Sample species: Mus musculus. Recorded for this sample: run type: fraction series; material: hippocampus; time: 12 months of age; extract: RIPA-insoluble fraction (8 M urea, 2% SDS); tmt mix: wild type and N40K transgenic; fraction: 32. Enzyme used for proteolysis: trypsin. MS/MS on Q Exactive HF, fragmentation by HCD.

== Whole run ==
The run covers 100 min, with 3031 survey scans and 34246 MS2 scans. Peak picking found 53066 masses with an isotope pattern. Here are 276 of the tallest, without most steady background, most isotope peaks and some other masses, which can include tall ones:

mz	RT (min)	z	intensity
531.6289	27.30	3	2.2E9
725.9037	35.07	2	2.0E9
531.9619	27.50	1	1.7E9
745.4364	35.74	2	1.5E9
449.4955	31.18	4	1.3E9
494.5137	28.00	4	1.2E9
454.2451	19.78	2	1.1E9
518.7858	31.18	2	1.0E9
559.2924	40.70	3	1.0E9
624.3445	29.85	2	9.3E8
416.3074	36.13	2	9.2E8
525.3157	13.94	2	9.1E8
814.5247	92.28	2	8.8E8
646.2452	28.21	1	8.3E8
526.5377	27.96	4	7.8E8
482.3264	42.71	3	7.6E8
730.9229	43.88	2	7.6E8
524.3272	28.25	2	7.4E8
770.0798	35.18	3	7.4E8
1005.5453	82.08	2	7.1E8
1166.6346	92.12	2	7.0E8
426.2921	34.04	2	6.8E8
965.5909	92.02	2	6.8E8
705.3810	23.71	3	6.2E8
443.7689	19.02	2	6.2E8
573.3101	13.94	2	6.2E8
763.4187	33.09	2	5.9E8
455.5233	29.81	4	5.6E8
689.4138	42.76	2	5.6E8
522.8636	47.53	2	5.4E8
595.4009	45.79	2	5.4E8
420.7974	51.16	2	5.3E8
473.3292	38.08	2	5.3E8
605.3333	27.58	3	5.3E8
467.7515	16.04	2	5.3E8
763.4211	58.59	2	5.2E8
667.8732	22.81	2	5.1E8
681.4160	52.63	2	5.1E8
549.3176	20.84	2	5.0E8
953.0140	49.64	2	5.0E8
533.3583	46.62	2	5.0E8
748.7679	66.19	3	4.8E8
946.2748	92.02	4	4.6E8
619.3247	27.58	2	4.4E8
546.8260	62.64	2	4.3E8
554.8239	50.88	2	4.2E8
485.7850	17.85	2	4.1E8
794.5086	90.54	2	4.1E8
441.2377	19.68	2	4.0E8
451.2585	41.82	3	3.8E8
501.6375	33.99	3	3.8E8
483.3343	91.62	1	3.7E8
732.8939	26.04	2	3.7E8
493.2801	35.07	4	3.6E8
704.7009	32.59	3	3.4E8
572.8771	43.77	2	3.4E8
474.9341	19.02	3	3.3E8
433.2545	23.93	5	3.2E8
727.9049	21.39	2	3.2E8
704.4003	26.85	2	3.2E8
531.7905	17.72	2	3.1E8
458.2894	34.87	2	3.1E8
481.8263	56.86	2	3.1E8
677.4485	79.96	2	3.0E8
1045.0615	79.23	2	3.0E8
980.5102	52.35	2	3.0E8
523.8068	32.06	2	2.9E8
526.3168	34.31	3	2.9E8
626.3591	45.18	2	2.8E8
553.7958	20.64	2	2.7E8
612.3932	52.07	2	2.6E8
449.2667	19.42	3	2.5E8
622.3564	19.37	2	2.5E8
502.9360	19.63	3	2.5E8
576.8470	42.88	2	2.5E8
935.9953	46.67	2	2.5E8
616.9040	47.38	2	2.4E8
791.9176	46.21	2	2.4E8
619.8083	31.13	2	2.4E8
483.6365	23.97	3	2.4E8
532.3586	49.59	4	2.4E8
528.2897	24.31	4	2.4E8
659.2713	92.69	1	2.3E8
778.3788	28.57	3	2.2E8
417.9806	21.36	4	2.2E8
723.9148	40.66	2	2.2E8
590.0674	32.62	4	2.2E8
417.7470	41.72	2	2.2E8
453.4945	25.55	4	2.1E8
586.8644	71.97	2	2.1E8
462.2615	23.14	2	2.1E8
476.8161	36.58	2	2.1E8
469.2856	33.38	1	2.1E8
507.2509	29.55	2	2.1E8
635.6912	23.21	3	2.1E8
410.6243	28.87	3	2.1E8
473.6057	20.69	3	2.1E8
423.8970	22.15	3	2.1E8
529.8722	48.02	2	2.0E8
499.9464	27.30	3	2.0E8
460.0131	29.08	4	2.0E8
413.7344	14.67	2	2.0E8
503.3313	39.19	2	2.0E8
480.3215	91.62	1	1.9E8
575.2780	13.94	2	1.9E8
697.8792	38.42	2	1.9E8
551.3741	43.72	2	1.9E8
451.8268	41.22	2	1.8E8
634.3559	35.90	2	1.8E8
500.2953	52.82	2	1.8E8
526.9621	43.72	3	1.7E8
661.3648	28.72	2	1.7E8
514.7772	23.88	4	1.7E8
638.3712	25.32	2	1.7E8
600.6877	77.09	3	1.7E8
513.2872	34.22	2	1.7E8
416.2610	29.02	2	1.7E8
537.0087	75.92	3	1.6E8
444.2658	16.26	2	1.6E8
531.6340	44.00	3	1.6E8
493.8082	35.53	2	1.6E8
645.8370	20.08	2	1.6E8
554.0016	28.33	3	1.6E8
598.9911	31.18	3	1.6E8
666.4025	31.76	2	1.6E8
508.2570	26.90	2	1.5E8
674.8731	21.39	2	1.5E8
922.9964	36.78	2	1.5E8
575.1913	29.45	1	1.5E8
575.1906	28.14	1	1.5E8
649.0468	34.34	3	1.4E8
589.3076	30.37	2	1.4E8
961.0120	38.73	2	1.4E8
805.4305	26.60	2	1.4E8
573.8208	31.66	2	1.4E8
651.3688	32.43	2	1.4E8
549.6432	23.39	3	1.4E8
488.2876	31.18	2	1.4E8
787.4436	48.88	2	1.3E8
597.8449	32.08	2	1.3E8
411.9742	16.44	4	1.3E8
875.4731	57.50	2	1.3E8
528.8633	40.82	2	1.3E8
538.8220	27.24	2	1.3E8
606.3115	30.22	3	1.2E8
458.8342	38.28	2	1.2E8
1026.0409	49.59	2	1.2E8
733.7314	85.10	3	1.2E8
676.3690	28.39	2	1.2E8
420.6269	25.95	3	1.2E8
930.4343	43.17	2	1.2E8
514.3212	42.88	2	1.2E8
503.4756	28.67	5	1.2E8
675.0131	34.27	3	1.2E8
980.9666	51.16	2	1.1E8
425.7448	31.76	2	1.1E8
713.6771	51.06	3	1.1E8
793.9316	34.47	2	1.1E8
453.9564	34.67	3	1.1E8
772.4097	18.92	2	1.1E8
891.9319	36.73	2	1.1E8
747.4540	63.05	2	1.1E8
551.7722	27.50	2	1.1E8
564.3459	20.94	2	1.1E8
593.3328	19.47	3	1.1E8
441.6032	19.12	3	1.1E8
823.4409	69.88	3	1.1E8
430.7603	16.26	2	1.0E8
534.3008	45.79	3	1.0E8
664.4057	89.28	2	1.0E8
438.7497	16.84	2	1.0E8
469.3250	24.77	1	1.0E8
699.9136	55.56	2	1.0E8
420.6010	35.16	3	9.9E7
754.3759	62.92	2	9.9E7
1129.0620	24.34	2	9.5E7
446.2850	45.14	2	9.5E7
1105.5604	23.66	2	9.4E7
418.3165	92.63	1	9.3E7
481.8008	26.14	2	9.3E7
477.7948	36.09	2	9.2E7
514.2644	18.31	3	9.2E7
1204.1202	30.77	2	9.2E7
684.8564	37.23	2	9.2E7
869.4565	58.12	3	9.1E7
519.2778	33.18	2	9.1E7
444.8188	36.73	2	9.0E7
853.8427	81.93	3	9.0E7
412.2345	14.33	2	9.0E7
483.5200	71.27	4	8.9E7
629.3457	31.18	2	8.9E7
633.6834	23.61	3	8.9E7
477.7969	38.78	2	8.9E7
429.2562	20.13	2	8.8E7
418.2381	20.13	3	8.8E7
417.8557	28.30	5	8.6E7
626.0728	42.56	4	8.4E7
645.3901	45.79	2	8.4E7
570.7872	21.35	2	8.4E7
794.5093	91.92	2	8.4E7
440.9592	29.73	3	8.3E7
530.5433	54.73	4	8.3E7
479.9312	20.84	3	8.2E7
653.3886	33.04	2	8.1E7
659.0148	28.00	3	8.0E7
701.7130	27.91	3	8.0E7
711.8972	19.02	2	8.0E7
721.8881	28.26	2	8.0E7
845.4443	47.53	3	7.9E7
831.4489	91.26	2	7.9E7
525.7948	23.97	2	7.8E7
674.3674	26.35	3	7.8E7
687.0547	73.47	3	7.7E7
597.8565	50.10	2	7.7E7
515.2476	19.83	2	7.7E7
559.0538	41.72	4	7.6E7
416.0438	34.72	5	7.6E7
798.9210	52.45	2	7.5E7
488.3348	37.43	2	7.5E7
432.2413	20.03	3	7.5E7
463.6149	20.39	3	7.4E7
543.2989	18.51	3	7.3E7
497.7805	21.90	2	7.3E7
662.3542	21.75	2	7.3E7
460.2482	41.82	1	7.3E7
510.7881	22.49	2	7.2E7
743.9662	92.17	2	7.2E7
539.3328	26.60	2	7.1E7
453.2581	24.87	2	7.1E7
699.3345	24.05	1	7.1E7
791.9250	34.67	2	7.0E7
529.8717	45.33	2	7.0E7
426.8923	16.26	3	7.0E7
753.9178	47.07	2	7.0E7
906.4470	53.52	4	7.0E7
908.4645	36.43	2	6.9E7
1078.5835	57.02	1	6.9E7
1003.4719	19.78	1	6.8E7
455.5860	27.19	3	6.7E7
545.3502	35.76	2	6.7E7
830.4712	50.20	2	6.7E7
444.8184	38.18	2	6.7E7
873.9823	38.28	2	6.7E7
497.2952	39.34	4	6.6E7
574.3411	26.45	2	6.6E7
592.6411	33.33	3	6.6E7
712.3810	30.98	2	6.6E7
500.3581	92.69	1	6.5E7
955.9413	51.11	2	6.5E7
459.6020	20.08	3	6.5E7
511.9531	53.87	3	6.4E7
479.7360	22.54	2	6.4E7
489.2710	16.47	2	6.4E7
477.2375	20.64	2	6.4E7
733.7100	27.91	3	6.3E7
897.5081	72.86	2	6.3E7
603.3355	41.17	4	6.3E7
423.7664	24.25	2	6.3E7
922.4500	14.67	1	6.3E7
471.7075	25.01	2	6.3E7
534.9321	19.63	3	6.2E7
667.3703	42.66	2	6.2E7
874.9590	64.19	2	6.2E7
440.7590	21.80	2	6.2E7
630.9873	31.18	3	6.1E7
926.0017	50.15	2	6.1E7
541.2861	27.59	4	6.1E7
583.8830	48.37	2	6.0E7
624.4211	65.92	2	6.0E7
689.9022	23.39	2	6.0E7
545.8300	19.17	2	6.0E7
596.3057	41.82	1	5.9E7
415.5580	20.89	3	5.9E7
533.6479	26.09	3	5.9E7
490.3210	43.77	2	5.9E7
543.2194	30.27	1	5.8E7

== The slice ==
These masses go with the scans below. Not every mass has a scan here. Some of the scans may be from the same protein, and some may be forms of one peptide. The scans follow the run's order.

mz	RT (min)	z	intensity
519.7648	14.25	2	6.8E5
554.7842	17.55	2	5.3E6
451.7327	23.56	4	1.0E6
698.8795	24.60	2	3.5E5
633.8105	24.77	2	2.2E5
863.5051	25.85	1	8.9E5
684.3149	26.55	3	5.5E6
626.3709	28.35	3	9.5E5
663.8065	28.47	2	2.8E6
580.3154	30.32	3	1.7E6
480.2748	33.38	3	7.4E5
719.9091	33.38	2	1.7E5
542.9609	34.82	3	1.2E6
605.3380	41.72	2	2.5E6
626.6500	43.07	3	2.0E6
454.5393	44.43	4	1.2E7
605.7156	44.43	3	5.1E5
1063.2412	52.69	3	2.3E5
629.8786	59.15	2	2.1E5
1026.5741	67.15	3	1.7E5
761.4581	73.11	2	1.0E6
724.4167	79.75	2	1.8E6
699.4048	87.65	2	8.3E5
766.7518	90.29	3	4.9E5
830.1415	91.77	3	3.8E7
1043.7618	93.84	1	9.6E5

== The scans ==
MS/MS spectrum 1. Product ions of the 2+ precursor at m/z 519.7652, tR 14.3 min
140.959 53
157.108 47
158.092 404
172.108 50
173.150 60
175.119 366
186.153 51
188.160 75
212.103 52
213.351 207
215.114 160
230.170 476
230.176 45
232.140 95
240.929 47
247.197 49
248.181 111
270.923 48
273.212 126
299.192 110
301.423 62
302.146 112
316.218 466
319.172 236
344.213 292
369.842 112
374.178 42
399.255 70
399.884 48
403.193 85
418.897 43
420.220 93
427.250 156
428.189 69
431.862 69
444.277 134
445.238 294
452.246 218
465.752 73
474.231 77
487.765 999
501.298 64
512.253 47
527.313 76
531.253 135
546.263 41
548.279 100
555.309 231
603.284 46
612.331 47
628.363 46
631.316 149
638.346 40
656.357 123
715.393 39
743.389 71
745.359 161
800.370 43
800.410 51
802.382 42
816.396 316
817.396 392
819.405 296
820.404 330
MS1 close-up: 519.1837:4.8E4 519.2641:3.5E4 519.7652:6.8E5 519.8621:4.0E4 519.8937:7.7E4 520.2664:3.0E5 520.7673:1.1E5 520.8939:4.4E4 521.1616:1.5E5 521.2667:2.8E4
What it could be:
1. [TMT6plex]-NM[Oxidation]QTSGR [0.99]
Source protein: Microtubule-associated protein RP/EB family member 3 (Mapre3, Q6PER3)
Explained peaks: 157.108 y1-H2O | 158.092 y1-NH3 | 175.119 y1 | 215.114 y2-NH3 | 230.170 cleaved tag | 232.140 y2 | 302.146 y3-NH3 | 316.218 a1 | 319.172 y3 | 344.213 b1 | 403.193 y4-NH3 | 420.220 y4 | 427.250 b2-CH4SO | 487.765 precursor-CH4SO++ | 531.253 y5-NH3 | 548.279 y5 | 555.309 b3-CH4SO | 631.316 y6-CH4SO | 656.357 b4-CH4SO | 743.389 b5-CH4SO | 800.410 b6-CH4SO

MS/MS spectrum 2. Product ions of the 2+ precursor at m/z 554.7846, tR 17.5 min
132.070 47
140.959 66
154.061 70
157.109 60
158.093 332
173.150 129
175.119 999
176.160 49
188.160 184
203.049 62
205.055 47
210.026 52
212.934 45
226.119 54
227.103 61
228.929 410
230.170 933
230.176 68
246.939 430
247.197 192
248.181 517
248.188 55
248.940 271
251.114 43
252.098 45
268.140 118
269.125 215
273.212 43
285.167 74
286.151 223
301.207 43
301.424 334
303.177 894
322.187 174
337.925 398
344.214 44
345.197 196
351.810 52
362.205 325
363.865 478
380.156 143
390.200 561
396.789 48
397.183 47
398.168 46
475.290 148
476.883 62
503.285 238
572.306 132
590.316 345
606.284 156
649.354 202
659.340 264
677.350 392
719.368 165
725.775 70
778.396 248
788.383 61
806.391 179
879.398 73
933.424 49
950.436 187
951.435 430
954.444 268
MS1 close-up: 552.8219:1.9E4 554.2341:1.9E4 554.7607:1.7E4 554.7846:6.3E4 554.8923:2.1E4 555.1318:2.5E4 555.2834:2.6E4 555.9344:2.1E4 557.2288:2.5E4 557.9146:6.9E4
What it could be:
1. [TMT6plex]-C[Carbamidomethyl]LSSEQR [0.99]
Source protein: Sorbin and SH3 domain containing 1 (Sorbs1, A0A5F8MPJ2)
Explained peaks: 157.109 y1-H2O | 158.093 y1-NH3 | 175.119 y1 | 230.170 cleaved tag | 285.167 y2-H2O | 286.151 y2-NH3 | 303.177 y2 | 362.205 a1 | 390.200 b1 | 475.290 a2 | 503.285 b2 | 572.306 b3-H2O | 590.316 b3 | 606.284 y5 | 649.354 a4 | 659.340 b4-H2O | 677.350 b4 | 719.368 y6 | 778.396 a5 | 788.383 b5-H2O | 806.391 b5

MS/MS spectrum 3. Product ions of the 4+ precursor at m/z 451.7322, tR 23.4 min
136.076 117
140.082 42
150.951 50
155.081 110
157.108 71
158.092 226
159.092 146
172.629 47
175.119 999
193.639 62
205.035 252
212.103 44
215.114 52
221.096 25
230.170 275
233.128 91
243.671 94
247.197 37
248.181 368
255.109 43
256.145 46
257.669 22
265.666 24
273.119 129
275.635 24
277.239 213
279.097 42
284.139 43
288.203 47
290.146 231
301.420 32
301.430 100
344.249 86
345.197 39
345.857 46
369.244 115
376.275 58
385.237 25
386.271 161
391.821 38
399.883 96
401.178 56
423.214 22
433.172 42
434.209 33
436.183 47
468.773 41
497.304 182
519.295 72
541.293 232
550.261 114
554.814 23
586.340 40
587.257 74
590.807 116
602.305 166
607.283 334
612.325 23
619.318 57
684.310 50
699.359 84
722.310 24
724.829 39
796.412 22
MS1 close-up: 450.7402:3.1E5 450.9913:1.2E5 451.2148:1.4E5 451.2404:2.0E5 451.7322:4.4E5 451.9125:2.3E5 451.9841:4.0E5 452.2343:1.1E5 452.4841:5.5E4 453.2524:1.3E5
What it could be:
1. [TMT6plex]-RQPWREDGPYDR [0.99]
Source protein: Sorbin and SH3 domain containing 1 (Sorbs1, A0A5F8MPJ2)
Explained peaks: 136.076 immonium Y | 155.081 int(GP) | 157.108 y1-H2O | 158.092 y1-NH3 | 159.092 immonium W | 175.119 y1 | 193.639 b1++ | 230.170 cleaved tag | 256.145 int(PW-CO) | 257.669 b2++ | 273.119 y2-NH3 | 275.635 y4++ | 279.097 int(YD) | 284.139 int(PW) | 290.146 y2 | 386.271 b1 | 399.883 b7+++ | 401.178 int(RED) | 433.172 int(DGPY) | 436.183 y3-NH3 | 468.773 b5-NH3++ | 497.304 b2-NH3 | 550.261 y4 | 587.257 int(WRED) | 590.807 b7-NH3++ | 607.283 y5 | 619.318 b8-NH3++ | 684.310 int(PWRED) | 722.310 y6

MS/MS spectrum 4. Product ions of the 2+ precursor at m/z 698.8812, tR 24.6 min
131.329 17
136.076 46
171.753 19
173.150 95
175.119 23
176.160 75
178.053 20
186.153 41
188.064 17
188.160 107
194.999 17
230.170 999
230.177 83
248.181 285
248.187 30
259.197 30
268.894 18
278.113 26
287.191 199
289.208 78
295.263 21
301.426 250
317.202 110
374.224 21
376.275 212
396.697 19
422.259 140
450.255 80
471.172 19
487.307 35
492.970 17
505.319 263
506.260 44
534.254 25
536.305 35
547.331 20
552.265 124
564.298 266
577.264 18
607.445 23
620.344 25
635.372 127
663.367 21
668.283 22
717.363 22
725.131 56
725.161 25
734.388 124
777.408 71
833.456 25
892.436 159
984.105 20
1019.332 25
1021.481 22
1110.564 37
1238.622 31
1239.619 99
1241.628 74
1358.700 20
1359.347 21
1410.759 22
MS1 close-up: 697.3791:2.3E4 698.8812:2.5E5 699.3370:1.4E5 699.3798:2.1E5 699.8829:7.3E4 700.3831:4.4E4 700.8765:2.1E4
What it could be:
1. [TMT6plex]-GYNVNDEK[TMT6plex] [0.99]
Source protein: Brain acid soluble protein 1 (Basp1, Q91XV3)
Explained peaks: 136.076 immonium Y | 230.170 cleaved tag | 259.197 a1 | 287.191 b1 | 376.275 y1 | 422.259 a2 | 450.255 b2 | 487.307 y2-H2O | 505.319 y2 | 536.305 a3 | 564.298 b3 | 620.344 y3 | 635.372 a4 | 663.367 b4 | 717.363 y4-NH3 | 734.388 y4 | 777.408 b5 | 833.456 y5 | 892.436 b6 | 1021.481 b7 | 1110.564 y7

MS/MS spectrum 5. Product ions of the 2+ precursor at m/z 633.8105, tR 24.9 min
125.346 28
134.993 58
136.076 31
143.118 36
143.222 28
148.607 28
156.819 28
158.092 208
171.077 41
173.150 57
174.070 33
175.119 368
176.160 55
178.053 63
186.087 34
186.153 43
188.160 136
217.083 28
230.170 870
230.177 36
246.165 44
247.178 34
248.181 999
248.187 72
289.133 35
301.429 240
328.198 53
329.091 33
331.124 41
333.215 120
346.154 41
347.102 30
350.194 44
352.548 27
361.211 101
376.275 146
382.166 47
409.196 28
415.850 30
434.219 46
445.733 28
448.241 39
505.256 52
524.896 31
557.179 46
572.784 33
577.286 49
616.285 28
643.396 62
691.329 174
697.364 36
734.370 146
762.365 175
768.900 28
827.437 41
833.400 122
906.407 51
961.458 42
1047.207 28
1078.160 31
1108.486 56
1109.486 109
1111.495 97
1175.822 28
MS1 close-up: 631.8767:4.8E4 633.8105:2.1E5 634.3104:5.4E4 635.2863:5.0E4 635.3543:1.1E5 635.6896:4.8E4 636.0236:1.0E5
What it could be:
1. [TMT6plex]-MSENAAAGMR [0.99]
Source protein: Protocadherin gamma A12 (Pcdhga12, Q91XY7)
Explained peaks: 158.092 y1-NH3 | 175.119 y1 | 230.170 cleaved tag | 289.133 y2-NH3 | 331.124 int(SEN) | 333.215 a1 | 346.154 y3-NH3 | 361.211 b1 | 434.219 y4 | 448.241 b2 | 505.256 y5 | 577.286 b3 | 691.329 b4 | 734.370 a5 | 762.365 b5 | 833.400 b6 | 906.407 y9 | 961.458 b8

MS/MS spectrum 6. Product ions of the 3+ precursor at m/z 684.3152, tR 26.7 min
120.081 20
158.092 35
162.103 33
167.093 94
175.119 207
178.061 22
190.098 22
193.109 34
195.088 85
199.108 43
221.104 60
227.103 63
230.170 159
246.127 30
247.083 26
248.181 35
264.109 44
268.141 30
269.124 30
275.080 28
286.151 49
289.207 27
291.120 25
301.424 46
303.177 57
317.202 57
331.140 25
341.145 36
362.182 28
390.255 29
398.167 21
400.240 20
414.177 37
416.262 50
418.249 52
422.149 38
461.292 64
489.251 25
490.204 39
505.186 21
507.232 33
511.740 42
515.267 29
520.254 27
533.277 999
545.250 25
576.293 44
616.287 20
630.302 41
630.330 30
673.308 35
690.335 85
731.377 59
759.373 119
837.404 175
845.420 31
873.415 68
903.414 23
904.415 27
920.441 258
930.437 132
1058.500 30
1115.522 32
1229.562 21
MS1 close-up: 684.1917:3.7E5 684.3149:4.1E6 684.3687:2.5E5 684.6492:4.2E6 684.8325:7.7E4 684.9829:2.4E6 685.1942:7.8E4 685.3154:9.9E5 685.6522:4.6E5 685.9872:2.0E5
What it could be: no confident match

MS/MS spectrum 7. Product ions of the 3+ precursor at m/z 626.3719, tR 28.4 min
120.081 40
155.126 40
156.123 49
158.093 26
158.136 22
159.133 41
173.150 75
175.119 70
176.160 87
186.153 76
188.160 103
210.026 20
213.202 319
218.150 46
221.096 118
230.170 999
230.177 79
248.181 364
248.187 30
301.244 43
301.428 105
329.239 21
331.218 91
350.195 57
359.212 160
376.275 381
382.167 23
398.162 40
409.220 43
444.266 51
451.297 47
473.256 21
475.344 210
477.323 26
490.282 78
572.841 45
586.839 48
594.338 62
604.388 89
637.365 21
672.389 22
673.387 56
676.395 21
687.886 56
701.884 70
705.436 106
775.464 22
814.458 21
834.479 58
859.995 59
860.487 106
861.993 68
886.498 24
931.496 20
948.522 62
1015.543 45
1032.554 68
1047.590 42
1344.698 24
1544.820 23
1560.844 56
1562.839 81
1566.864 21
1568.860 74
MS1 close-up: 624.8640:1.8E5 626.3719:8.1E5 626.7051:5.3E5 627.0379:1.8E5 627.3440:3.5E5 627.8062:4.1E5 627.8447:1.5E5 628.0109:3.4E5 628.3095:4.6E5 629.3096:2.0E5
What it could be:
1. [TMT6plex]-EGGK[TMT6plex]VNETEVK[TMT6plex] [0.99]
Source protein: Microtubule-associated protein 2 (Map2, P20357)
Explained peaks: 230.170 cleaved tag | 331.218 a1 | 359.212 b1 | 376.275 y1 | 473.256 b3 | 475.344 y2 | 586.839 b7++ | 604.388 y3 | 637.365 b8++ | 701.884 b9++ | 705.436 y4 | 834.479 y5 | 931.496 y6-NH3 | 948.522 y6 | 1047.590 y7

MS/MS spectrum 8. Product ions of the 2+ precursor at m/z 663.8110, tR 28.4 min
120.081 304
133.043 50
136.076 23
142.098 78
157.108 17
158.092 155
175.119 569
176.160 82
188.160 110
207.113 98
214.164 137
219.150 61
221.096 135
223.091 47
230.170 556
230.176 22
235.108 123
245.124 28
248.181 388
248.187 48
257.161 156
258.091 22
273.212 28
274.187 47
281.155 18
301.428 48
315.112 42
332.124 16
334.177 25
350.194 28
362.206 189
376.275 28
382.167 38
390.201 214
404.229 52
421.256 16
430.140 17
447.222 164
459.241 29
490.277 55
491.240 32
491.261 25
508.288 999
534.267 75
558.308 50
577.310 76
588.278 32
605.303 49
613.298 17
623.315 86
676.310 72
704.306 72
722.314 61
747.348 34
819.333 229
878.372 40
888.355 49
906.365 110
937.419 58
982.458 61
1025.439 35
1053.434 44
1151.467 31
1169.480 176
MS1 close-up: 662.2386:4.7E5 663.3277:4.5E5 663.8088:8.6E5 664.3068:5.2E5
What it could be:
1. [TMT6plex]-C[Carbamidomethyl]GPC[Carbamidomethyl]N[Deamidated]SFVR [0.99]
Source protein: Keratin, type I cuticular Ha1 (Krt31, Q61765) (or a close relative), a common contaminant
Explained peaks: 120.081 immonium F | 133.043 immonium C(cam) | 157.108 y1-H2O | 158.092 y1-NH3 | 175.119 y1 | 207.113 int(SF-CO) | 230.170 cleaved tag | 235.108 int(SF) | 257.161 y2-NH3 | 258.091 int(PC[Carbamidomethyl]) | 274.187 y2 | 315.112 int(GPC[Carbamidomethyl]) | 334.177 int(SFV) | 362.206 a1 | 390.201 b1 | 404.229 y3-NH3 | 421.256 y3 | 430.140 int(GPC[Carbamidomethyl]N[Deamidated]) | 447.222 b2 | 490.277 y4-H2O | 491.261 y4-NH3 | 508.288 y4 | 605.303 y5-H2O | 623.315 y5 | 676.310 a4 | 704.306 b4 | 819.333 b5 | 878.372 a6 | 888.355 b6-H2O | 906.365 b6 | 937.419 y8 | 1025.439 a7 | 1053.434 b7

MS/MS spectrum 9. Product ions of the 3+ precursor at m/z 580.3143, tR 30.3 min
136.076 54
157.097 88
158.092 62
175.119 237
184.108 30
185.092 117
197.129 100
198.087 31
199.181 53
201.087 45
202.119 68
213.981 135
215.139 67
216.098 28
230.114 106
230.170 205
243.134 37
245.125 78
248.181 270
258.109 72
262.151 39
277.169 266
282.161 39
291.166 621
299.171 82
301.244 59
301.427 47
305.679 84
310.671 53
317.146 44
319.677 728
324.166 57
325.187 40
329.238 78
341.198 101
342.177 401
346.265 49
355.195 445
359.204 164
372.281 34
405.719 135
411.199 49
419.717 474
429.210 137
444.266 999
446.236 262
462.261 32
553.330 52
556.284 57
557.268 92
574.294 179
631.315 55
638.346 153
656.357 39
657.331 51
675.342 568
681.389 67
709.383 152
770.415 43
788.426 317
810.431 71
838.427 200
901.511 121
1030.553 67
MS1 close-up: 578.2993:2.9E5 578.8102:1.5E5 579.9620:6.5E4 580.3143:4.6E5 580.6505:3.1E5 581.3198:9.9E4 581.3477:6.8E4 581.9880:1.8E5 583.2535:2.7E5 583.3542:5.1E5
What it could be:
1. [TMT6plex]-VDHGAEIITQSPSR [0.99]
Source protein: Microtubule-associated protein 2 (Map2, P20357)
Explained peaks: 157.097 int(SP-CO) | 158.092 y1-NH3 | 175.119 y1 | 185.092 int(SP) | 197.129 int(IT-H2O) | 198.087 int(QS-H2O) | 201.087 int(AE) | 202.119 int(TQ-CO) | 215.139 int(IT) | 216.098 int(QS) | 230.114 int(TQ) | 230.170 cleaved tag | 243.134 int(EI) | 245.125 y2-NH3 | 258.109 int(GAE) | 262.151 y2 | 282.161 b3-H2O++ | 291.166 b3++ | 301.244 a1 | 310.671 b4-H2O++ | 317.146 int(TQS) | 319.677 b4++ | 329.238 b1 | 342.177 y3-NH3 | 355.195 b5++ | 359.204 y3 | 419.717 b6++ | 429.210 y4-NH3 | 444.266 b2 | 446.236 y4 | 553.330 a3 | 556.284 y5-H2O | 557.268 y5-NH3 | 574.294 y5 | 638.346 b4 | 657.331 y6-H2O | 675.342 y6 | 681.389 a5 | 709.383 b5 | 770.415 y7-H2O | 788.426 y7 | 810.431 a6 | 838.427 b6 | 901.511 y8 | 1030.553 y9

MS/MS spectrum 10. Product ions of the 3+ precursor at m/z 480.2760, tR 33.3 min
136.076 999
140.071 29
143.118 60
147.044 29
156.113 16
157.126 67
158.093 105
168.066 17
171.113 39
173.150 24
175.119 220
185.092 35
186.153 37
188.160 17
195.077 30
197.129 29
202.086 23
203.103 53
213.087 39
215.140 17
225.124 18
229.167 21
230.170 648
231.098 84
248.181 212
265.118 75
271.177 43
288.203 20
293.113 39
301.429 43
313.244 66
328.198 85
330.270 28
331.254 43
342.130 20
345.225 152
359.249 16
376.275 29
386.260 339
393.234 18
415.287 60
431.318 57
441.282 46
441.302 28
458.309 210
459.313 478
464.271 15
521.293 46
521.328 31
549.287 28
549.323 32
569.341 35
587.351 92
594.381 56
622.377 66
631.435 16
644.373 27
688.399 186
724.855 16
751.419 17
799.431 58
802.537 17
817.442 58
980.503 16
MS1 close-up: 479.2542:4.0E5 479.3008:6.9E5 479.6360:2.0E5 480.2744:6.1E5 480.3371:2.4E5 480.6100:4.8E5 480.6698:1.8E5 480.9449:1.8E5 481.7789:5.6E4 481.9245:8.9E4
What it could be:
1. TK[TMT6plex]YETELGLR [0.99]
Source protein: Keratin, type I cuticular Ha1 (Krt31, Q61765) (or a close relative), a common contaminant
Explained peaks: 136.076 immonium Y | 143.118 int(LG-CO) | 158.093 y1-NH3 | 171.113 int(LG) | 175.119 y1 | 203.103 int(ET-CO) | 213.087 int(ET-H2O) | 230.170 cleaved tag | 231.098 int(ET) | 265.118 int(YE-CO) | 271.177 y2-NH3 | 288.203 y2 | 293.113 int(YE) | 328.198 y3-NH3 | 345.225 y3 | 431.318 a2 | 441.282 y4-NH3 | 441.302 b2-H2O | 458.309 y4 | 459.313 b2 | 521.328 int(K[TMT6plex]Y) | 569.341 y5-H2O | 587.351 y5 | 594.381 a3 | 622.377 b3 | 688.399 y6 | 751.419 b4 | 799.431 y7-H2O | 817.442 y7 | 980.503 y8

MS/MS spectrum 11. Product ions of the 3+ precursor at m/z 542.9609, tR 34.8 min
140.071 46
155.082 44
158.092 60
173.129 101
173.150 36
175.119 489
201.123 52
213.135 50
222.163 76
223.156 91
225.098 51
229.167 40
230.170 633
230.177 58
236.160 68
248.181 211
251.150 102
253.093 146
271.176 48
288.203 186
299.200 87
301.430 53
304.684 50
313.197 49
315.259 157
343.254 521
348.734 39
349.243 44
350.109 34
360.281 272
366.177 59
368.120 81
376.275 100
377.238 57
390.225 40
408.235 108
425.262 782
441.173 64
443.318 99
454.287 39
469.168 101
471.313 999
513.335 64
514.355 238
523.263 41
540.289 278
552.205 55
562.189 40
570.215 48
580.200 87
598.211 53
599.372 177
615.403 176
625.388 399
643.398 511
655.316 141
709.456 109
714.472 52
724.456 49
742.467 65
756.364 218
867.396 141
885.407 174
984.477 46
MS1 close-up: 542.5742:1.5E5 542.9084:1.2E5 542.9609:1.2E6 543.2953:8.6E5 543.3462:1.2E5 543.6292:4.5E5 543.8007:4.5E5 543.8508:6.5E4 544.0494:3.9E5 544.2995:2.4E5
What it could be:
1. [TMT6plex]-LQATVETDDHIR [0.99]
Source protein: Lipopolysaccharide-responsive and beige-like anchor protein (Lrba, Q9ESE1)
Explained peaks: 158.092 y1-NH3 | 173.129 int(TV-CO) | 175.119 y1 | 201.123 int(TV) | 213.135 y3++ | 223.156 int(HI-CO) | 225.098 int(DH-CO) | 230.170 cleaved tag | 251.150 int(HI) | 253.093 int(DH) | 271.176 y2-NH3 | 288.203 y2 | 315.259 a1 | 343.254 b1 | 366.177 int(DHI) | 368.120 int(DDH) | 408.235 y3-NH3 | 425.262 y3 | 443.318 a2 | 454.287 b2-NH3 | 469.168 int(TDDH) | 471.313 b2 | 514.355 a3 | 523.263 y4-NH3 | 540.289 y4 | 615.403 a4 | 625.388 b4-H2O | 643.398 b4 | 655.316 y5 | 714.472 a5 | 724.456 b5-H2O | 742.467 b5 | 756.364 y6 | 867.396 y7-H2O | 885.407 y7 | 984.477 y8

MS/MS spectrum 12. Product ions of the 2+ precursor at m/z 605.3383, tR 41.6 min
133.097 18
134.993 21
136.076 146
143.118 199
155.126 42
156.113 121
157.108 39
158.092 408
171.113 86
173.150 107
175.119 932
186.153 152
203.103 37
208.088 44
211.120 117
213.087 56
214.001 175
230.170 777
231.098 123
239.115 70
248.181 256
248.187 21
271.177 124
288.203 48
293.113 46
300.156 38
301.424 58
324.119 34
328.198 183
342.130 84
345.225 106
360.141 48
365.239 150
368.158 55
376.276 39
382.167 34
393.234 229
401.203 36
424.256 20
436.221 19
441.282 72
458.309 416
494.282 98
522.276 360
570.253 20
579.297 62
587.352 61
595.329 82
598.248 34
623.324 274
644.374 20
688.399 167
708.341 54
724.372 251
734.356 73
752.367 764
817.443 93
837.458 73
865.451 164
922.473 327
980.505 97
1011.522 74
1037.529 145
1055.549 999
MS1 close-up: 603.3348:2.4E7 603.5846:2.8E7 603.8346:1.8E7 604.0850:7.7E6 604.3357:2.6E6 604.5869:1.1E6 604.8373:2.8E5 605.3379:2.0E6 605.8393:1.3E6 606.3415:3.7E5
Against scan 10, this peptide measures about 229.14 Da lighter. The peaks in common include scan 10's y1, y2, y3, y4, y5, y6 and y7. Shifted by that mass: that scan's b3 to 393.234 (b1 here), b4 to 522.276 (b2 here).
What it could be:
1. [TMT6plex]-YETELGLR [0.99]
Source protein: Keratin, type I cuticular Ha1 (Krt31, Q61765) (or a close relative), a common contaminant
Explained peaks: 136.076 immonium Y | 143.118 int(LG-CO) | 157.108 y1-H2O | 158.092 y1-NH3 | 171.113 int(LG) | 175.119 y1 | 203.103 int(ET-CO) | 213.087 int(ET-H2O) | 230.170 cleaved tag | 231.098 int(ET) | 271.177 y2-NH3 | 288.203 y2 | 300.156 int(ELG) | 328.198 y3-NH3 | 342.130 int(ETE-H2O) | 345.225 y3 | 360.141 int(ETE) | 365.239 a1 | 393.234 b1 | 401.203 int(TELG) | 441.282 y4-NH3 | 458.309 y4 | 494.282 a2 | 522.276 b2 | 587.352 y5 | 595.329 a3 | 623.324 b3 | 688.399 y6 | 724.372 a4 | 734.356 b4-H2O | 752.367 b4 | 817.443 y7 | 837.458 a5 | 865.451 b5 | 922.473 b6

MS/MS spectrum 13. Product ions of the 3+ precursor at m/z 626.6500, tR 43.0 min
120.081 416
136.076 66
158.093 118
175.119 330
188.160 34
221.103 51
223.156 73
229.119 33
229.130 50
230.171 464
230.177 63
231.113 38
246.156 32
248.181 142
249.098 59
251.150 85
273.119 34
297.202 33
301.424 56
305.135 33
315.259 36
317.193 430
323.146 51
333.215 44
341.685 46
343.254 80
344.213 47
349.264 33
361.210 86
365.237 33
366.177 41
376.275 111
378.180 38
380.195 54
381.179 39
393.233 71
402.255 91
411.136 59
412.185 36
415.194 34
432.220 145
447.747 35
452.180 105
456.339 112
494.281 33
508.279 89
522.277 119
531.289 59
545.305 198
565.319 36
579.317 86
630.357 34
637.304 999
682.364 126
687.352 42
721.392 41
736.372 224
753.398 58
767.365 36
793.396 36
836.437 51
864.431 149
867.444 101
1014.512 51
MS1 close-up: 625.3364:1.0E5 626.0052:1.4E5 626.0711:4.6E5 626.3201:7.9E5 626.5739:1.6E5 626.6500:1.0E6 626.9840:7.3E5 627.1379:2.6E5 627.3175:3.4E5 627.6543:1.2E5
What it could be:
1. [TMT6plex]-YEDVQFGQHLDAAR [0.99]
Source protein: Ribosomal oxygenase 1 (Riox1, Q9JJF3)
Explained peaks: 120.081 immonium F | 136.076 immonium Y | 158.093 y1-NH3 | 175.119 y1 | 223.156 int(HL-CO) | 229.119 int(LD) | 229.130 y2-NH3 | 230.171 cleaved tag | 246.156 y2 | 251.150 int(HL) | 317.193 y3 | 323.146 int(GQH) | 341.685 y6++ | 365.237 a1 | 366.177 int(HLD) | 393.233 b1 | 415.194 y4-NH3 | 432.220 y4 | 494.281 a2 | 522.277 b2 | 545.305 y5 | 637.304 b3 | 682.364 y6 | 736.372 b4 | 793.396 y7-NH3 | 836.437 a5 | 864.431 b5 | 867.444 y8 | 1014.512 y9

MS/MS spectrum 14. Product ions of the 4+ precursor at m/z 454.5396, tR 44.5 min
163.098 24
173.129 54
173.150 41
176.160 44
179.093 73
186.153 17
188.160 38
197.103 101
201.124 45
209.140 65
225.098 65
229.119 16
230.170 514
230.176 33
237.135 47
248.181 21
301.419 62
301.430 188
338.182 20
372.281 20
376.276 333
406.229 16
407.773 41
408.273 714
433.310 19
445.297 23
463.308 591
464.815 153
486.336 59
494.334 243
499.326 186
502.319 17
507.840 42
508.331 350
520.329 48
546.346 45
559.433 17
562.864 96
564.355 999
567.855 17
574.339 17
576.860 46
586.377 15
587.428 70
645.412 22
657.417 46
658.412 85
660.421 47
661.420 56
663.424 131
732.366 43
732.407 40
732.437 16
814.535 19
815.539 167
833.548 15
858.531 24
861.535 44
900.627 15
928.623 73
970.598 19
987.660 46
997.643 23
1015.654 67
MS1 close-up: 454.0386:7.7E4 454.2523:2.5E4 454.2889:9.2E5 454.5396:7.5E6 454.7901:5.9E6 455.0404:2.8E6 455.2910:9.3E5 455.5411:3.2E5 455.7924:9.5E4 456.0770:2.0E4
What it could be:
1. [TMT6plex]-K[TMT6plex]IDLSHVTSK[TMT6plex] [0.99]
Source protein: Microtubule-associated protein 2 (Map2, P20357)
Explained peaks: 173.129 int(LS-CO) | 197.103 int(SH-CO) | 201.124 int(LS) | 209.140 int(HV-CO) | 225.098 int(SH) | 229.119 int(ID) | 230.170 cleaved tag | 237.135 int(HV) | 338.182 int(LSH) | 376.276 y1 | 408.273 b3++ | 445.297 y2-H2O | 463.308 y2 | 464.815 b4++ | 499.326 b5-H2O++ | 508.331 b5++ | 546.346 y3-H2O | 559.433 a1 | 564.355 y3 | 567.855 b6-H2O++ | 576.860 b6++ | 587.428 b1 | 645.412 y4-H2O | 663.424 y4 | 815.539 b3 | 900.627 a4 | 928.623 b4 | 987.660 a5 | 997.643 b5-H2O | 1015.654 b5

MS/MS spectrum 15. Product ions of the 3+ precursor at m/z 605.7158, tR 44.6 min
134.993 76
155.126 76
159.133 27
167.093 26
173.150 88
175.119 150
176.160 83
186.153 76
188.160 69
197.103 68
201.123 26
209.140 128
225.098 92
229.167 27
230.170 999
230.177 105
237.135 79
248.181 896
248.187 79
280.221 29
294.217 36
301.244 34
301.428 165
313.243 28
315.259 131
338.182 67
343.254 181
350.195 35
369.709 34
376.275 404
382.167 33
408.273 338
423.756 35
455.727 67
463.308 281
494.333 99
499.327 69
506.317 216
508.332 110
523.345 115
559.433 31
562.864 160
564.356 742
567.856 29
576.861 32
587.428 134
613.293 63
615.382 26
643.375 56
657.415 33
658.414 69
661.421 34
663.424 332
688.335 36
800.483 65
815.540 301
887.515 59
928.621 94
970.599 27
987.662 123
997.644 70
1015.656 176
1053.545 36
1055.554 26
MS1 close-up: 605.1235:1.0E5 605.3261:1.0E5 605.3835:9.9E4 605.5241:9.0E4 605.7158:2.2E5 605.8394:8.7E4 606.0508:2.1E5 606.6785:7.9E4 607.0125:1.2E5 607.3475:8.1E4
The same neutral mass as scan 14, in a different charge state and at about the same time. The peaks in common include that scan's b4, b5, b5++, b6++, y1, y2, y3 and y4.
What it could be:
1. [TMT6plex]-K[TMT6plex]IDLSHVTSK[TMT6plex] [0.99]
Source protein: Microtubule-associated protein 2 (Map2, P20357)
Explained peaks: 230.170 cleaved tag | 294.217 b1++ | 338.182 int(LSH) | 376.275 y1 | 408.273 b3++ | 463.308 y2 | 499.327 b5-H2O++ | 508.332 b5++ | 559.433 a1 | 564.356 y3 | 567.856 b6-H2O++ | 576.861 b6++ | 587.428 b1 | 663.424 y4 | 800.483 y5 | 815.540 b3 | 887.515 y6 | 928.621 b4 | 987.662 a5 | 997.644 b5-H2O | 1015.656 b5

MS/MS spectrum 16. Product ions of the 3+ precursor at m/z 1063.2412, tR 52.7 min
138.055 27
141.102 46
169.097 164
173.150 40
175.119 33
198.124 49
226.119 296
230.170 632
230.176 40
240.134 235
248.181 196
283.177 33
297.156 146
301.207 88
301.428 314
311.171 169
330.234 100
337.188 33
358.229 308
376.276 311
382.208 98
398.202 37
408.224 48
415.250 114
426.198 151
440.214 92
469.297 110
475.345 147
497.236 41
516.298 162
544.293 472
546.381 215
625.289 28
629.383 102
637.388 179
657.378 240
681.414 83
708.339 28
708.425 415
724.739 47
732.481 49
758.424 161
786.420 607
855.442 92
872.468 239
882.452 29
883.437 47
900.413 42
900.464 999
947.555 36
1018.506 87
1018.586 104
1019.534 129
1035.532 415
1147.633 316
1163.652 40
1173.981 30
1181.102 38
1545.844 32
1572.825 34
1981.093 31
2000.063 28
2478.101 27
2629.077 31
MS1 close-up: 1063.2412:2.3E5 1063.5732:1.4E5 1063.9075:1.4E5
What it could be:
1. [TMT6plex]-APAPAAPAAAEPQAEAPAAAASSEQSVAVK[TMT6plex] [0.90]
Source protein: Brain acid soluble protein 1 (Basp1, Q91XV3)
Explained peaks: 230.170 cleaved tag | 240.134 int(APA) | 297.156 int(PQA) | 301.207 b1 | 311.171 int(APAA) | 337.188 int(PAPA) | 358.229 y5-NH3++ | 376.276 y1 | 382.208 int(PAAAA) | 408.224 int(PAPAA) | 426.198 int(AEPQ) | 440.214 int(PAAAE) | 469.297 b3 | 475.345 y2 | 497.236 int(PQAEA) | 546.381 y3 | 637.388 b5 | 708.425 b6 | 732.481 y5 | 947.555 b9 | 1018.586 b10 | 1147.633 b11 | 1163.652 y9 | 1572.825 b15

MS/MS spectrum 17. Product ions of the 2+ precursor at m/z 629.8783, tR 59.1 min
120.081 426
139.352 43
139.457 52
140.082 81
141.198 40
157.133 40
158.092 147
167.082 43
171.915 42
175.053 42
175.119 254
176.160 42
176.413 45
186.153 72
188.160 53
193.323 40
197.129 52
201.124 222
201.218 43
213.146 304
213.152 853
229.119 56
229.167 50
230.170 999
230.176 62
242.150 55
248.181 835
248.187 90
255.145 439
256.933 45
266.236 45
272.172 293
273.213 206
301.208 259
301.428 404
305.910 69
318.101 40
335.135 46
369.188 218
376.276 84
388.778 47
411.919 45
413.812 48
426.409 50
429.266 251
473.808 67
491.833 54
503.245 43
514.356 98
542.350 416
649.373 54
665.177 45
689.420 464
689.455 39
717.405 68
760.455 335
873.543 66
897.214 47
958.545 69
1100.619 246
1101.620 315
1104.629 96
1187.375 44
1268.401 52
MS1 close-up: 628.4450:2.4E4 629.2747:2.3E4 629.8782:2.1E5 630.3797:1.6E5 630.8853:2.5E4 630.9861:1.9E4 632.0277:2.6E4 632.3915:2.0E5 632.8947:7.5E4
What it could be:
1. [TMT6plex]-AQLFALNPR [0.99]
Source protein: Protocadherin gamma A12 (Pcdhga12, Q91XY7)
Explained peaks: 120.081 immonium F | 158.092 y1-NH3 | 175.119 y1 | 230.170 cleaved tag | 255.145 y2-NH3 | 272.172 y2 | 273.213 a1 | 301.208 b1 | 369.188 y3-NH3 | 429.266 b2 | 514.356 a3 | 542.350 b3 | 689.420 b4 | 717.405 y6 | 760.455 b5 | 873.543 b6 | 958.545 y8

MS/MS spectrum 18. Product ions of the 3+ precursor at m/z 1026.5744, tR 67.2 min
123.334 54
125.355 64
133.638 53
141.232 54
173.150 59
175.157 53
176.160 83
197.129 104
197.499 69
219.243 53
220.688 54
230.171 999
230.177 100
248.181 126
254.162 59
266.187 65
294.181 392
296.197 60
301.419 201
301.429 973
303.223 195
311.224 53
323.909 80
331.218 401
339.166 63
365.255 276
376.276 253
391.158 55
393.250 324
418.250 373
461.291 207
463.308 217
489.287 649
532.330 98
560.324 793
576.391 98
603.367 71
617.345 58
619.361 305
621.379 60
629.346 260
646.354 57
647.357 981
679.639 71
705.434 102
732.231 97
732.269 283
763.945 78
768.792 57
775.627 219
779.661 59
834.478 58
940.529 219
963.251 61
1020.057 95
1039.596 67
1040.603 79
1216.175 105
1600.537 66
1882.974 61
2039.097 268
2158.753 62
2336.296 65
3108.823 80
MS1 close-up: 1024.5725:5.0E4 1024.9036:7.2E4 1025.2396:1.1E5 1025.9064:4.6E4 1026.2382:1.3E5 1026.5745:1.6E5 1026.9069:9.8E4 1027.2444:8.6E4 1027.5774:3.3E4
What it could be:
1. [TMT6plex]-TSAASPPVVPSAEQ[Deamidated]PRPIVEEELSK[TMT6plex] [0.65]
2. [TMT6plex]-TSAASPPVVPSAEQPRPIVEEELSK[TMT6plex] at M+1 [0.15]
3. none of these [0.20]
Source protein: Protein phosphatase inhibitor 2 (Ppp1r2, Q9DCL8), if the peptide is right
Explained peaks (first sequence): 197.129 int(PV) | 230.171 cleaved tag | 254.162 int(PR) | 294.181 int(PPV) | 296.197 int(PVV) | 303.223 a1 | 331.218 b1 | 376.276 y1 | 393.250 int(PPVV) | 418.250 b2 | 461.291 a3 | 463.308 y2 | 489.287 b3 | 532.330 a4 | 560.324 b4 | 576.391 y3 | 619.361 a5 | 629.346 b5-H2O | 647.357 b5 | 705.434 y4 | 834.478 y5 | 940.529 b8 | 1039.596 b9 | 1040.603 b9 M+1 | 1216.175 y20++ | 2039.097 y16

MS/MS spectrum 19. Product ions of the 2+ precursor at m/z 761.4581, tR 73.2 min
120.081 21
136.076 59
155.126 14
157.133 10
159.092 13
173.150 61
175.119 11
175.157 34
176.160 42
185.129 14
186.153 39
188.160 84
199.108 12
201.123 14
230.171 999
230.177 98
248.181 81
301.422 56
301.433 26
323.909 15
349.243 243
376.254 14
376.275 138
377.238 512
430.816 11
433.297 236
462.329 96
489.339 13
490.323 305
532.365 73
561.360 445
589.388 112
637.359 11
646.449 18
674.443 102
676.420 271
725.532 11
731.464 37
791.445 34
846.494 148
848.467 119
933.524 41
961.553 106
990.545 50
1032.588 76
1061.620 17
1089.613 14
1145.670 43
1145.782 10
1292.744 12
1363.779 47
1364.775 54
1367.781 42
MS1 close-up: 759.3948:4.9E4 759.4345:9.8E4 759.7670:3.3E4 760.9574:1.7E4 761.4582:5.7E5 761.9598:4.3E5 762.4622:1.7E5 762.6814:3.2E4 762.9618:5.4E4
What it could be:
1. [TMT6plex]-FLALGDSGVGK[TMT6plex] [0.99]
Source protein: Ras-related protein Rab-27A (Rab27a, Q9ERI2)
Explained peaks: 120.081 immonium F | 157.133 int(LA-CO) | 185.129 int(LA) | 230.171 cleaved tag | 349.243 a1 | 376.275 y1 | 377.238 b1 | 433.297 y2 | 462.329 a2 | 490.323 b2 | 532.365 y3 | 561.360 b3 | 589.388 y4 | 646.449 a4 | 674.443 b4 | 676.420 y5 | 731.464 b5 | 791.445 y6 | 846.494 b6 | 848.467 y7 | 933.524 b7 | 961.553 y8 | 990.545 b8 | 1032.588 y9 | 1061.620 a9 | 1089.613 b9 | 1145.670 y10

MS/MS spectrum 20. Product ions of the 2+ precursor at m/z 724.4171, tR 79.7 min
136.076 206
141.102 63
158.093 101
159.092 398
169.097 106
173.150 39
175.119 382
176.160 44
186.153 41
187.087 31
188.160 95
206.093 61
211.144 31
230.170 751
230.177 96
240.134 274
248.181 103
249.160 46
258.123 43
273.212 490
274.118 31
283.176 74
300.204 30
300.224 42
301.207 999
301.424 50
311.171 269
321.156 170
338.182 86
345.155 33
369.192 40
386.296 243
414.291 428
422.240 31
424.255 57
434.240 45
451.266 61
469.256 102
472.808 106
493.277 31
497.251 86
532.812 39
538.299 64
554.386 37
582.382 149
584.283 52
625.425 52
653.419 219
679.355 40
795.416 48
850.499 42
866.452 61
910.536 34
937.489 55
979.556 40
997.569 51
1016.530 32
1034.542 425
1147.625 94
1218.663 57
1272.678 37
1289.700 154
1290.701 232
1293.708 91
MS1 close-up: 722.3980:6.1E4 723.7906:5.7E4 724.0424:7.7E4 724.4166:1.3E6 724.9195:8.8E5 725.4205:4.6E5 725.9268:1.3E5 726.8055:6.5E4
What it could be:
1. [TMT6plex]-ALPAAAWSLYR [0.99]
Source protein: Ribosomal oxygenase 1 (Riox1, Q9JJF3)
Explained peaks: 136.076 immonium Y | 141.102 int(PA-CO) | 158.093 y1-NH3 | 159.092 immonium W | 169.097 int(PA) | 175.119 y1 | 211.144 int(LP) | 230.170 cleaved tag | 240.134 int(PAA) | 258.123 int(AW) | 273.212 a1 | 274.118 int(WS) | 301.207 b1 | 311.171 int(PAAA) | 321.156 y2-NH3 | 338.182 y2 | 345.155 int(AWS) | 386.296 a2 | 414.291 b2 | 434.240 y3-NH3 | 451.266 y3 | 497.251 int(PAAAW) | 538.299 y4 | 554.386 a4 | 582.382 b4 | 584.283 int(PAAAWS) | 625.425 a5 | 653.419 b5 | 795.416 y6 | 866.452 y7 | 910.536 b7 | 937.489 y8 | 979.556 b8-H2O | 997.569 b8 | 1016.530 y9-H2O | 1034.542 y9 | 1147.625 y10

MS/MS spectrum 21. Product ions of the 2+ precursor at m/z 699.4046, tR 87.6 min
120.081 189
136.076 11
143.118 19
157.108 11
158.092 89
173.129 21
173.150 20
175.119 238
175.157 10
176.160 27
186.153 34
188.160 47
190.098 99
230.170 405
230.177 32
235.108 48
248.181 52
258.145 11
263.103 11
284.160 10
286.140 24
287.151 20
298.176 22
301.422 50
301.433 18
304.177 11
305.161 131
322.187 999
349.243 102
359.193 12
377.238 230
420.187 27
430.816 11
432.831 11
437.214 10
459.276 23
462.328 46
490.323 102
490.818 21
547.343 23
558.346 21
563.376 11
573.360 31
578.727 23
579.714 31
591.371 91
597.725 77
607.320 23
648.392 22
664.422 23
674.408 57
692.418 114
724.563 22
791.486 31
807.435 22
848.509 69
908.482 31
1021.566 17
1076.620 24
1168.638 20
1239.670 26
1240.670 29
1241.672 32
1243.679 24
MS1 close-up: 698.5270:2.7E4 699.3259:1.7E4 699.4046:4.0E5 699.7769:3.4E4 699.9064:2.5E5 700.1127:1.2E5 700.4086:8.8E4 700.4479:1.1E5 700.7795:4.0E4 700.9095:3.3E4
What it could be:
1. [TMT6plex]-FITTVGIDFR [0.99]
Source protein: Ras-related protein Rab-27A (Rab27a, Q9ERI2) (or a close relative)
Explained peaks: 120.081 immonium F | 157.108 y1-H2O | 158.092 y1-NH3 | 175.119 y1 | 230.170 cleaved tag | 235.108 int(DF-CO) | 258.145 int(TVG) | 263.103 int(DF) | 286.140 int(GID) | 304.177 y2-H2O | 305.161 y2-NH3 | 322.187 y2 | 349.243 a1 | 359.193 int(TTVG) | 377.238 b1 | 420.187 y3-NH3 | 437.214 y3 | 462.328 a2 | 490.323 b2 | 563.376 a3 | 573.360 b3-H2O | 591.371 b3 | 607.320 y5 | 664.422 a4 | 674.408 b4-H2O | 692.418 b4 | 791.486 b5 | 807.435 y7 | 848.509 b6 | 908.482 y8 | 1021.566 y9 | 1076.620 b8

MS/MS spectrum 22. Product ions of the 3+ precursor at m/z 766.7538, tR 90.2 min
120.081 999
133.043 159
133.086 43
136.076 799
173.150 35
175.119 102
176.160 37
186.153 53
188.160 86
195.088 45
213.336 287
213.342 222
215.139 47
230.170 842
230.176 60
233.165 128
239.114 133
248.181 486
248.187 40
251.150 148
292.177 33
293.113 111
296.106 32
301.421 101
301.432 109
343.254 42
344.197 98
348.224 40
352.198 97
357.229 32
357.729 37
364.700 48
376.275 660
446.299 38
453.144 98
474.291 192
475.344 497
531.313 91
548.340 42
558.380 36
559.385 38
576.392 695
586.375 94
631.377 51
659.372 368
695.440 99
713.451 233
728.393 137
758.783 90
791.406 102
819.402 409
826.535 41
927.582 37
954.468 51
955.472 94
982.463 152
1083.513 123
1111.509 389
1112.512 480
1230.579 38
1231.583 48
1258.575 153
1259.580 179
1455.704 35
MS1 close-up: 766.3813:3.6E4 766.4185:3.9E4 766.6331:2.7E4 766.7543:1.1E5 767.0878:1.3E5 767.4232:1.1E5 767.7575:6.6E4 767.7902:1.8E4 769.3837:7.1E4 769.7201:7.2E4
What it could be:
1. [TMT6plex]-PFGQC[Carbamidomethyl]YEFLTLHTVK[TMT6plex] [0.99]
Source protein: Ubiquitin carboxyl-terminal hydrolase 9X (Usp9x, P70398)
Explained peaks: 120.081 immonium F | 133.043 immonium C(cam) | 136.076 immonium Y | 215.139 int(LT) | 230.170 cleaved tag | 239.114 int(HT) | 251.150 int(LH) | 293.113 int(YE) | 348.224 y4-H2O++ | 352.198 int(TLH) | 357.229 y4++ | 376.275 y1 | 446.299 a2 | 453.144 int(C[Carbamidomethyl]YE) | 474.291 b2 | 475.344 y2 | 531.313 b3 | 558.380 y3-H2O | 576.392 y3 | 631.377 a4 | 659.372 b4 | 695.440 y4-H2O | 713.451 y4 | 791.406 a5 | 819.402 b5 | 826.535 y5 | 927.582 y6 | 954.468 a6 | 982.463 b6 | 1083.513 a7 | 1111.509 b7 | 1112.512 b7 M+1 | 1230.579 a8 | 1231.583 a8 M+1 | 1258.575 b8 | 1259.580 b8 M+1

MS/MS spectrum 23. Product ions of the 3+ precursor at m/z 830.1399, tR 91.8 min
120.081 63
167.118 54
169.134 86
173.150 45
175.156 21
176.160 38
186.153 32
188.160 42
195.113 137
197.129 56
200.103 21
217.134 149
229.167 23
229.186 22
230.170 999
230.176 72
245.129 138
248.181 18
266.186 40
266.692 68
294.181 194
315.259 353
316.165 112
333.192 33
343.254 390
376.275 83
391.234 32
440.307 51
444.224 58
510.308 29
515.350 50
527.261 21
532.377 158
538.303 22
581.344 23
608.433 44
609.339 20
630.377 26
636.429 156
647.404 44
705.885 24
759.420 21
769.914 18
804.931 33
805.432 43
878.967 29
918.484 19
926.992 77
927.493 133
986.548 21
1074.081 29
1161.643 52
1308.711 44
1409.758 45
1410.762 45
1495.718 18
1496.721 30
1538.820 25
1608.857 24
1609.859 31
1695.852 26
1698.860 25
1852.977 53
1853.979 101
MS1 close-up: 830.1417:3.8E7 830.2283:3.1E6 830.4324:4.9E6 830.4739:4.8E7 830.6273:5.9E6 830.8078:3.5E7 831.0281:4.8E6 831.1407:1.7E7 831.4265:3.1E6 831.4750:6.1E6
What it could be:
1. [TMT6plex]-LPPVPFAQTFGTNLEDRK[TMT6plex] [0.99]
Source protein: Microtubule-associated protein 2 (Map2, P20357)
Explained peaks: 120.081 immonium F | 230.170 cleaved tag | 266.692 y2++ | 294.181 int(PPV) | 315.259 a1 | 316.165 int(PFA) | 343.254 b1 | 376.275 y1 | 391.234 int(PPVP) | 440.307 b2 | 444.224 int(PFAQ) | 515.350 y2-NH3 | 532.377 y2 | 538.303 int(PPVPF) | 608.433 a4 | 609.339 int(PPVPFA) | 630.377 y3-NH3 | 636.429 b4 | 647.404 y3 | 759.420 y4-NH3 | 804.931 y12++ | 805.432 y12++ M+1 | 918.484 y14-NH3++ | 926.992 y14++ | 927.493 y14++ M+1 | 986.548 y6-NH3 | 1161.643 y8 | 1308.711 y9 | 1409.758 y10 | 1410.762 y10 M+1 | 1608.857 y12 | 1609.859 y12 M+1 | 1852.977 y14 | 1853.979 y14 M+1

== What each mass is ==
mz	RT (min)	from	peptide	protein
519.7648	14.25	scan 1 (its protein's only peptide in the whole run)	[TMT6plex]-NM[Oxidation]QTSGR	Mapre3 (rests on one peptide)
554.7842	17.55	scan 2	[TMT6plex]-C[Carbamidomethyl]LSSEQR	Sorbs1
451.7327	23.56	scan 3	[TMT6plex]-RQPWREDGPYDR	Sorbs1
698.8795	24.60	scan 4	[TMT6plex]-GYNVNDEK[TMT6plex]	Basp1
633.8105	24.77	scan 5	[TMT6plex]-MSENAAAGMR	Pcdhga12
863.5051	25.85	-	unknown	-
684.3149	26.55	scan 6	unknown	-
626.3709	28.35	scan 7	[TMT6plex]-EGGK[TMT6plex]VNETEVK[TMT6plex]	Map2
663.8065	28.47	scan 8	[TMT6plex]-C[Carbamidomethyl]GPC[Carbamidomethyl]N[Deamidated]SFVR	Krt31 (or a close relative), a contaminant
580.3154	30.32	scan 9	[TMT6plex]-VDHGAEIITQSPSR	Map2
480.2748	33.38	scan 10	TK[TMT6plex]YETELGLR	Krt31 (or a close relative), a contaminant
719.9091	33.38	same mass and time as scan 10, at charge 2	TK[TMT6plex]YETELGLR	Krt31 (or a close relative), a contaminant
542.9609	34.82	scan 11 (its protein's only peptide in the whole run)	[TMT6plex]-LQATVETDDHIR	Lrba (rests on one peptide)
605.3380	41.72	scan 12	[TMT6plex]-YETELGLR	Krt31 (or a close relative), a contaminant
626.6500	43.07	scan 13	[TMT6plex]-YEDVQFGQHLDAAR	Riox1
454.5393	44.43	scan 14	[TMT6plex]-K[TMT6plex]IDLSHVTSK[TMT6plex]	Map2
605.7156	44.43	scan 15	[TMT6plex]-K[TMT6plex]IDLSHVTSK[TMT6plex]	Map2
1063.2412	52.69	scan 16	[TMT6plex]-APAPAAPAAAEPQAEAPAAAASSEQSVAVK[TMT6plex]	Basp1
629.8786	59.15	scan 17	[TMT6plex]-AQLFALNPR	Pcdhga12
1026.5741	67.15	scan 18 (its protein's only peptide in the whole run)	[TMT6plex]-TSAASPPVVPSAEQ[Deamidated]PRPIVEEELSK[TMT6plex] (uncertain)	Ppp1r2, if the peptide is right (rests on one peptide)
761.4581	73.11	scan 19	[TMT6plex]-FLALGDSGVGK[TMT6plex]	Rab27a
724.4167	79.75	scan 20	[TMT6plex]-ALPAAAWSLYR	Riox1
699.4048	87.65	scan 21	[TMT6plex]-FITTVGIDFR	Rab27a (or a close relative)
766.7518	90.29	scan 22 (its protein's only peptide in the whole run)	[TMT6plex]-PFGQC[Carbamidomethyl]YEFLTLHTVK[TMT6plex]	Usp9x (rests on one peptide)
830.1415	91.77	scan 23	[TMT6plex]-LPPVPFAQTFGTNLEDRK[TMT6plex]	Map2
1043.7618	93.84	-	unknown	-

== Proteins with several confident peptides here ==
- Scans 2 and 3: 2 peptides of Sorbin and SH3 domain containing 1 (Sorbs1, A0A5F8MPJ2). These scans cover residues 1016-1027 and 1057-1063 of its 1189 residues.
- Scans 4 and 16: 2 peptides of Brain acid soluble protein 1 (Basp1, Q91XV3). These scans cover residues 11-18 and 196-225 of its 226 residues.
- Scans 5 and 17: 2 peptides of Protocadherin gamma A12 (Pcdhga12, Q91XY7). These scans cover residues 72-80 and 142-151 of its 932 residues.
- Scans 7, 9, 14, 15 and 23: 4 peptides of Microtubule-associated protein 2 (Map2, P20357). These scans cover residues 219-236, 1107-1117, 1699-1708 and 1773-1786 of its 1828 residues.
- Scans 8, 10 and 12: 3 peptides of Keratin, type I cuticular Ha1 (Krt31, Q61765), a common contaminant. These scans cover residues 143-152 and 408-416 of its 416 residues.
- Scans 13 and 20: 2 peptides of Ribosomal oxygenase 1 (Riox1, Q9JJF3). These scans cover residues 215-228 and 243-253 of its 603 residues.
- Scans 19 and 21: 2 peptides of Ras-related protein Rab-27A (Rab27a, Q9ERI2). These scans cover residues 12-22 and 38-47 of its 221 residues. 1 of the peptides could also come from a close relative.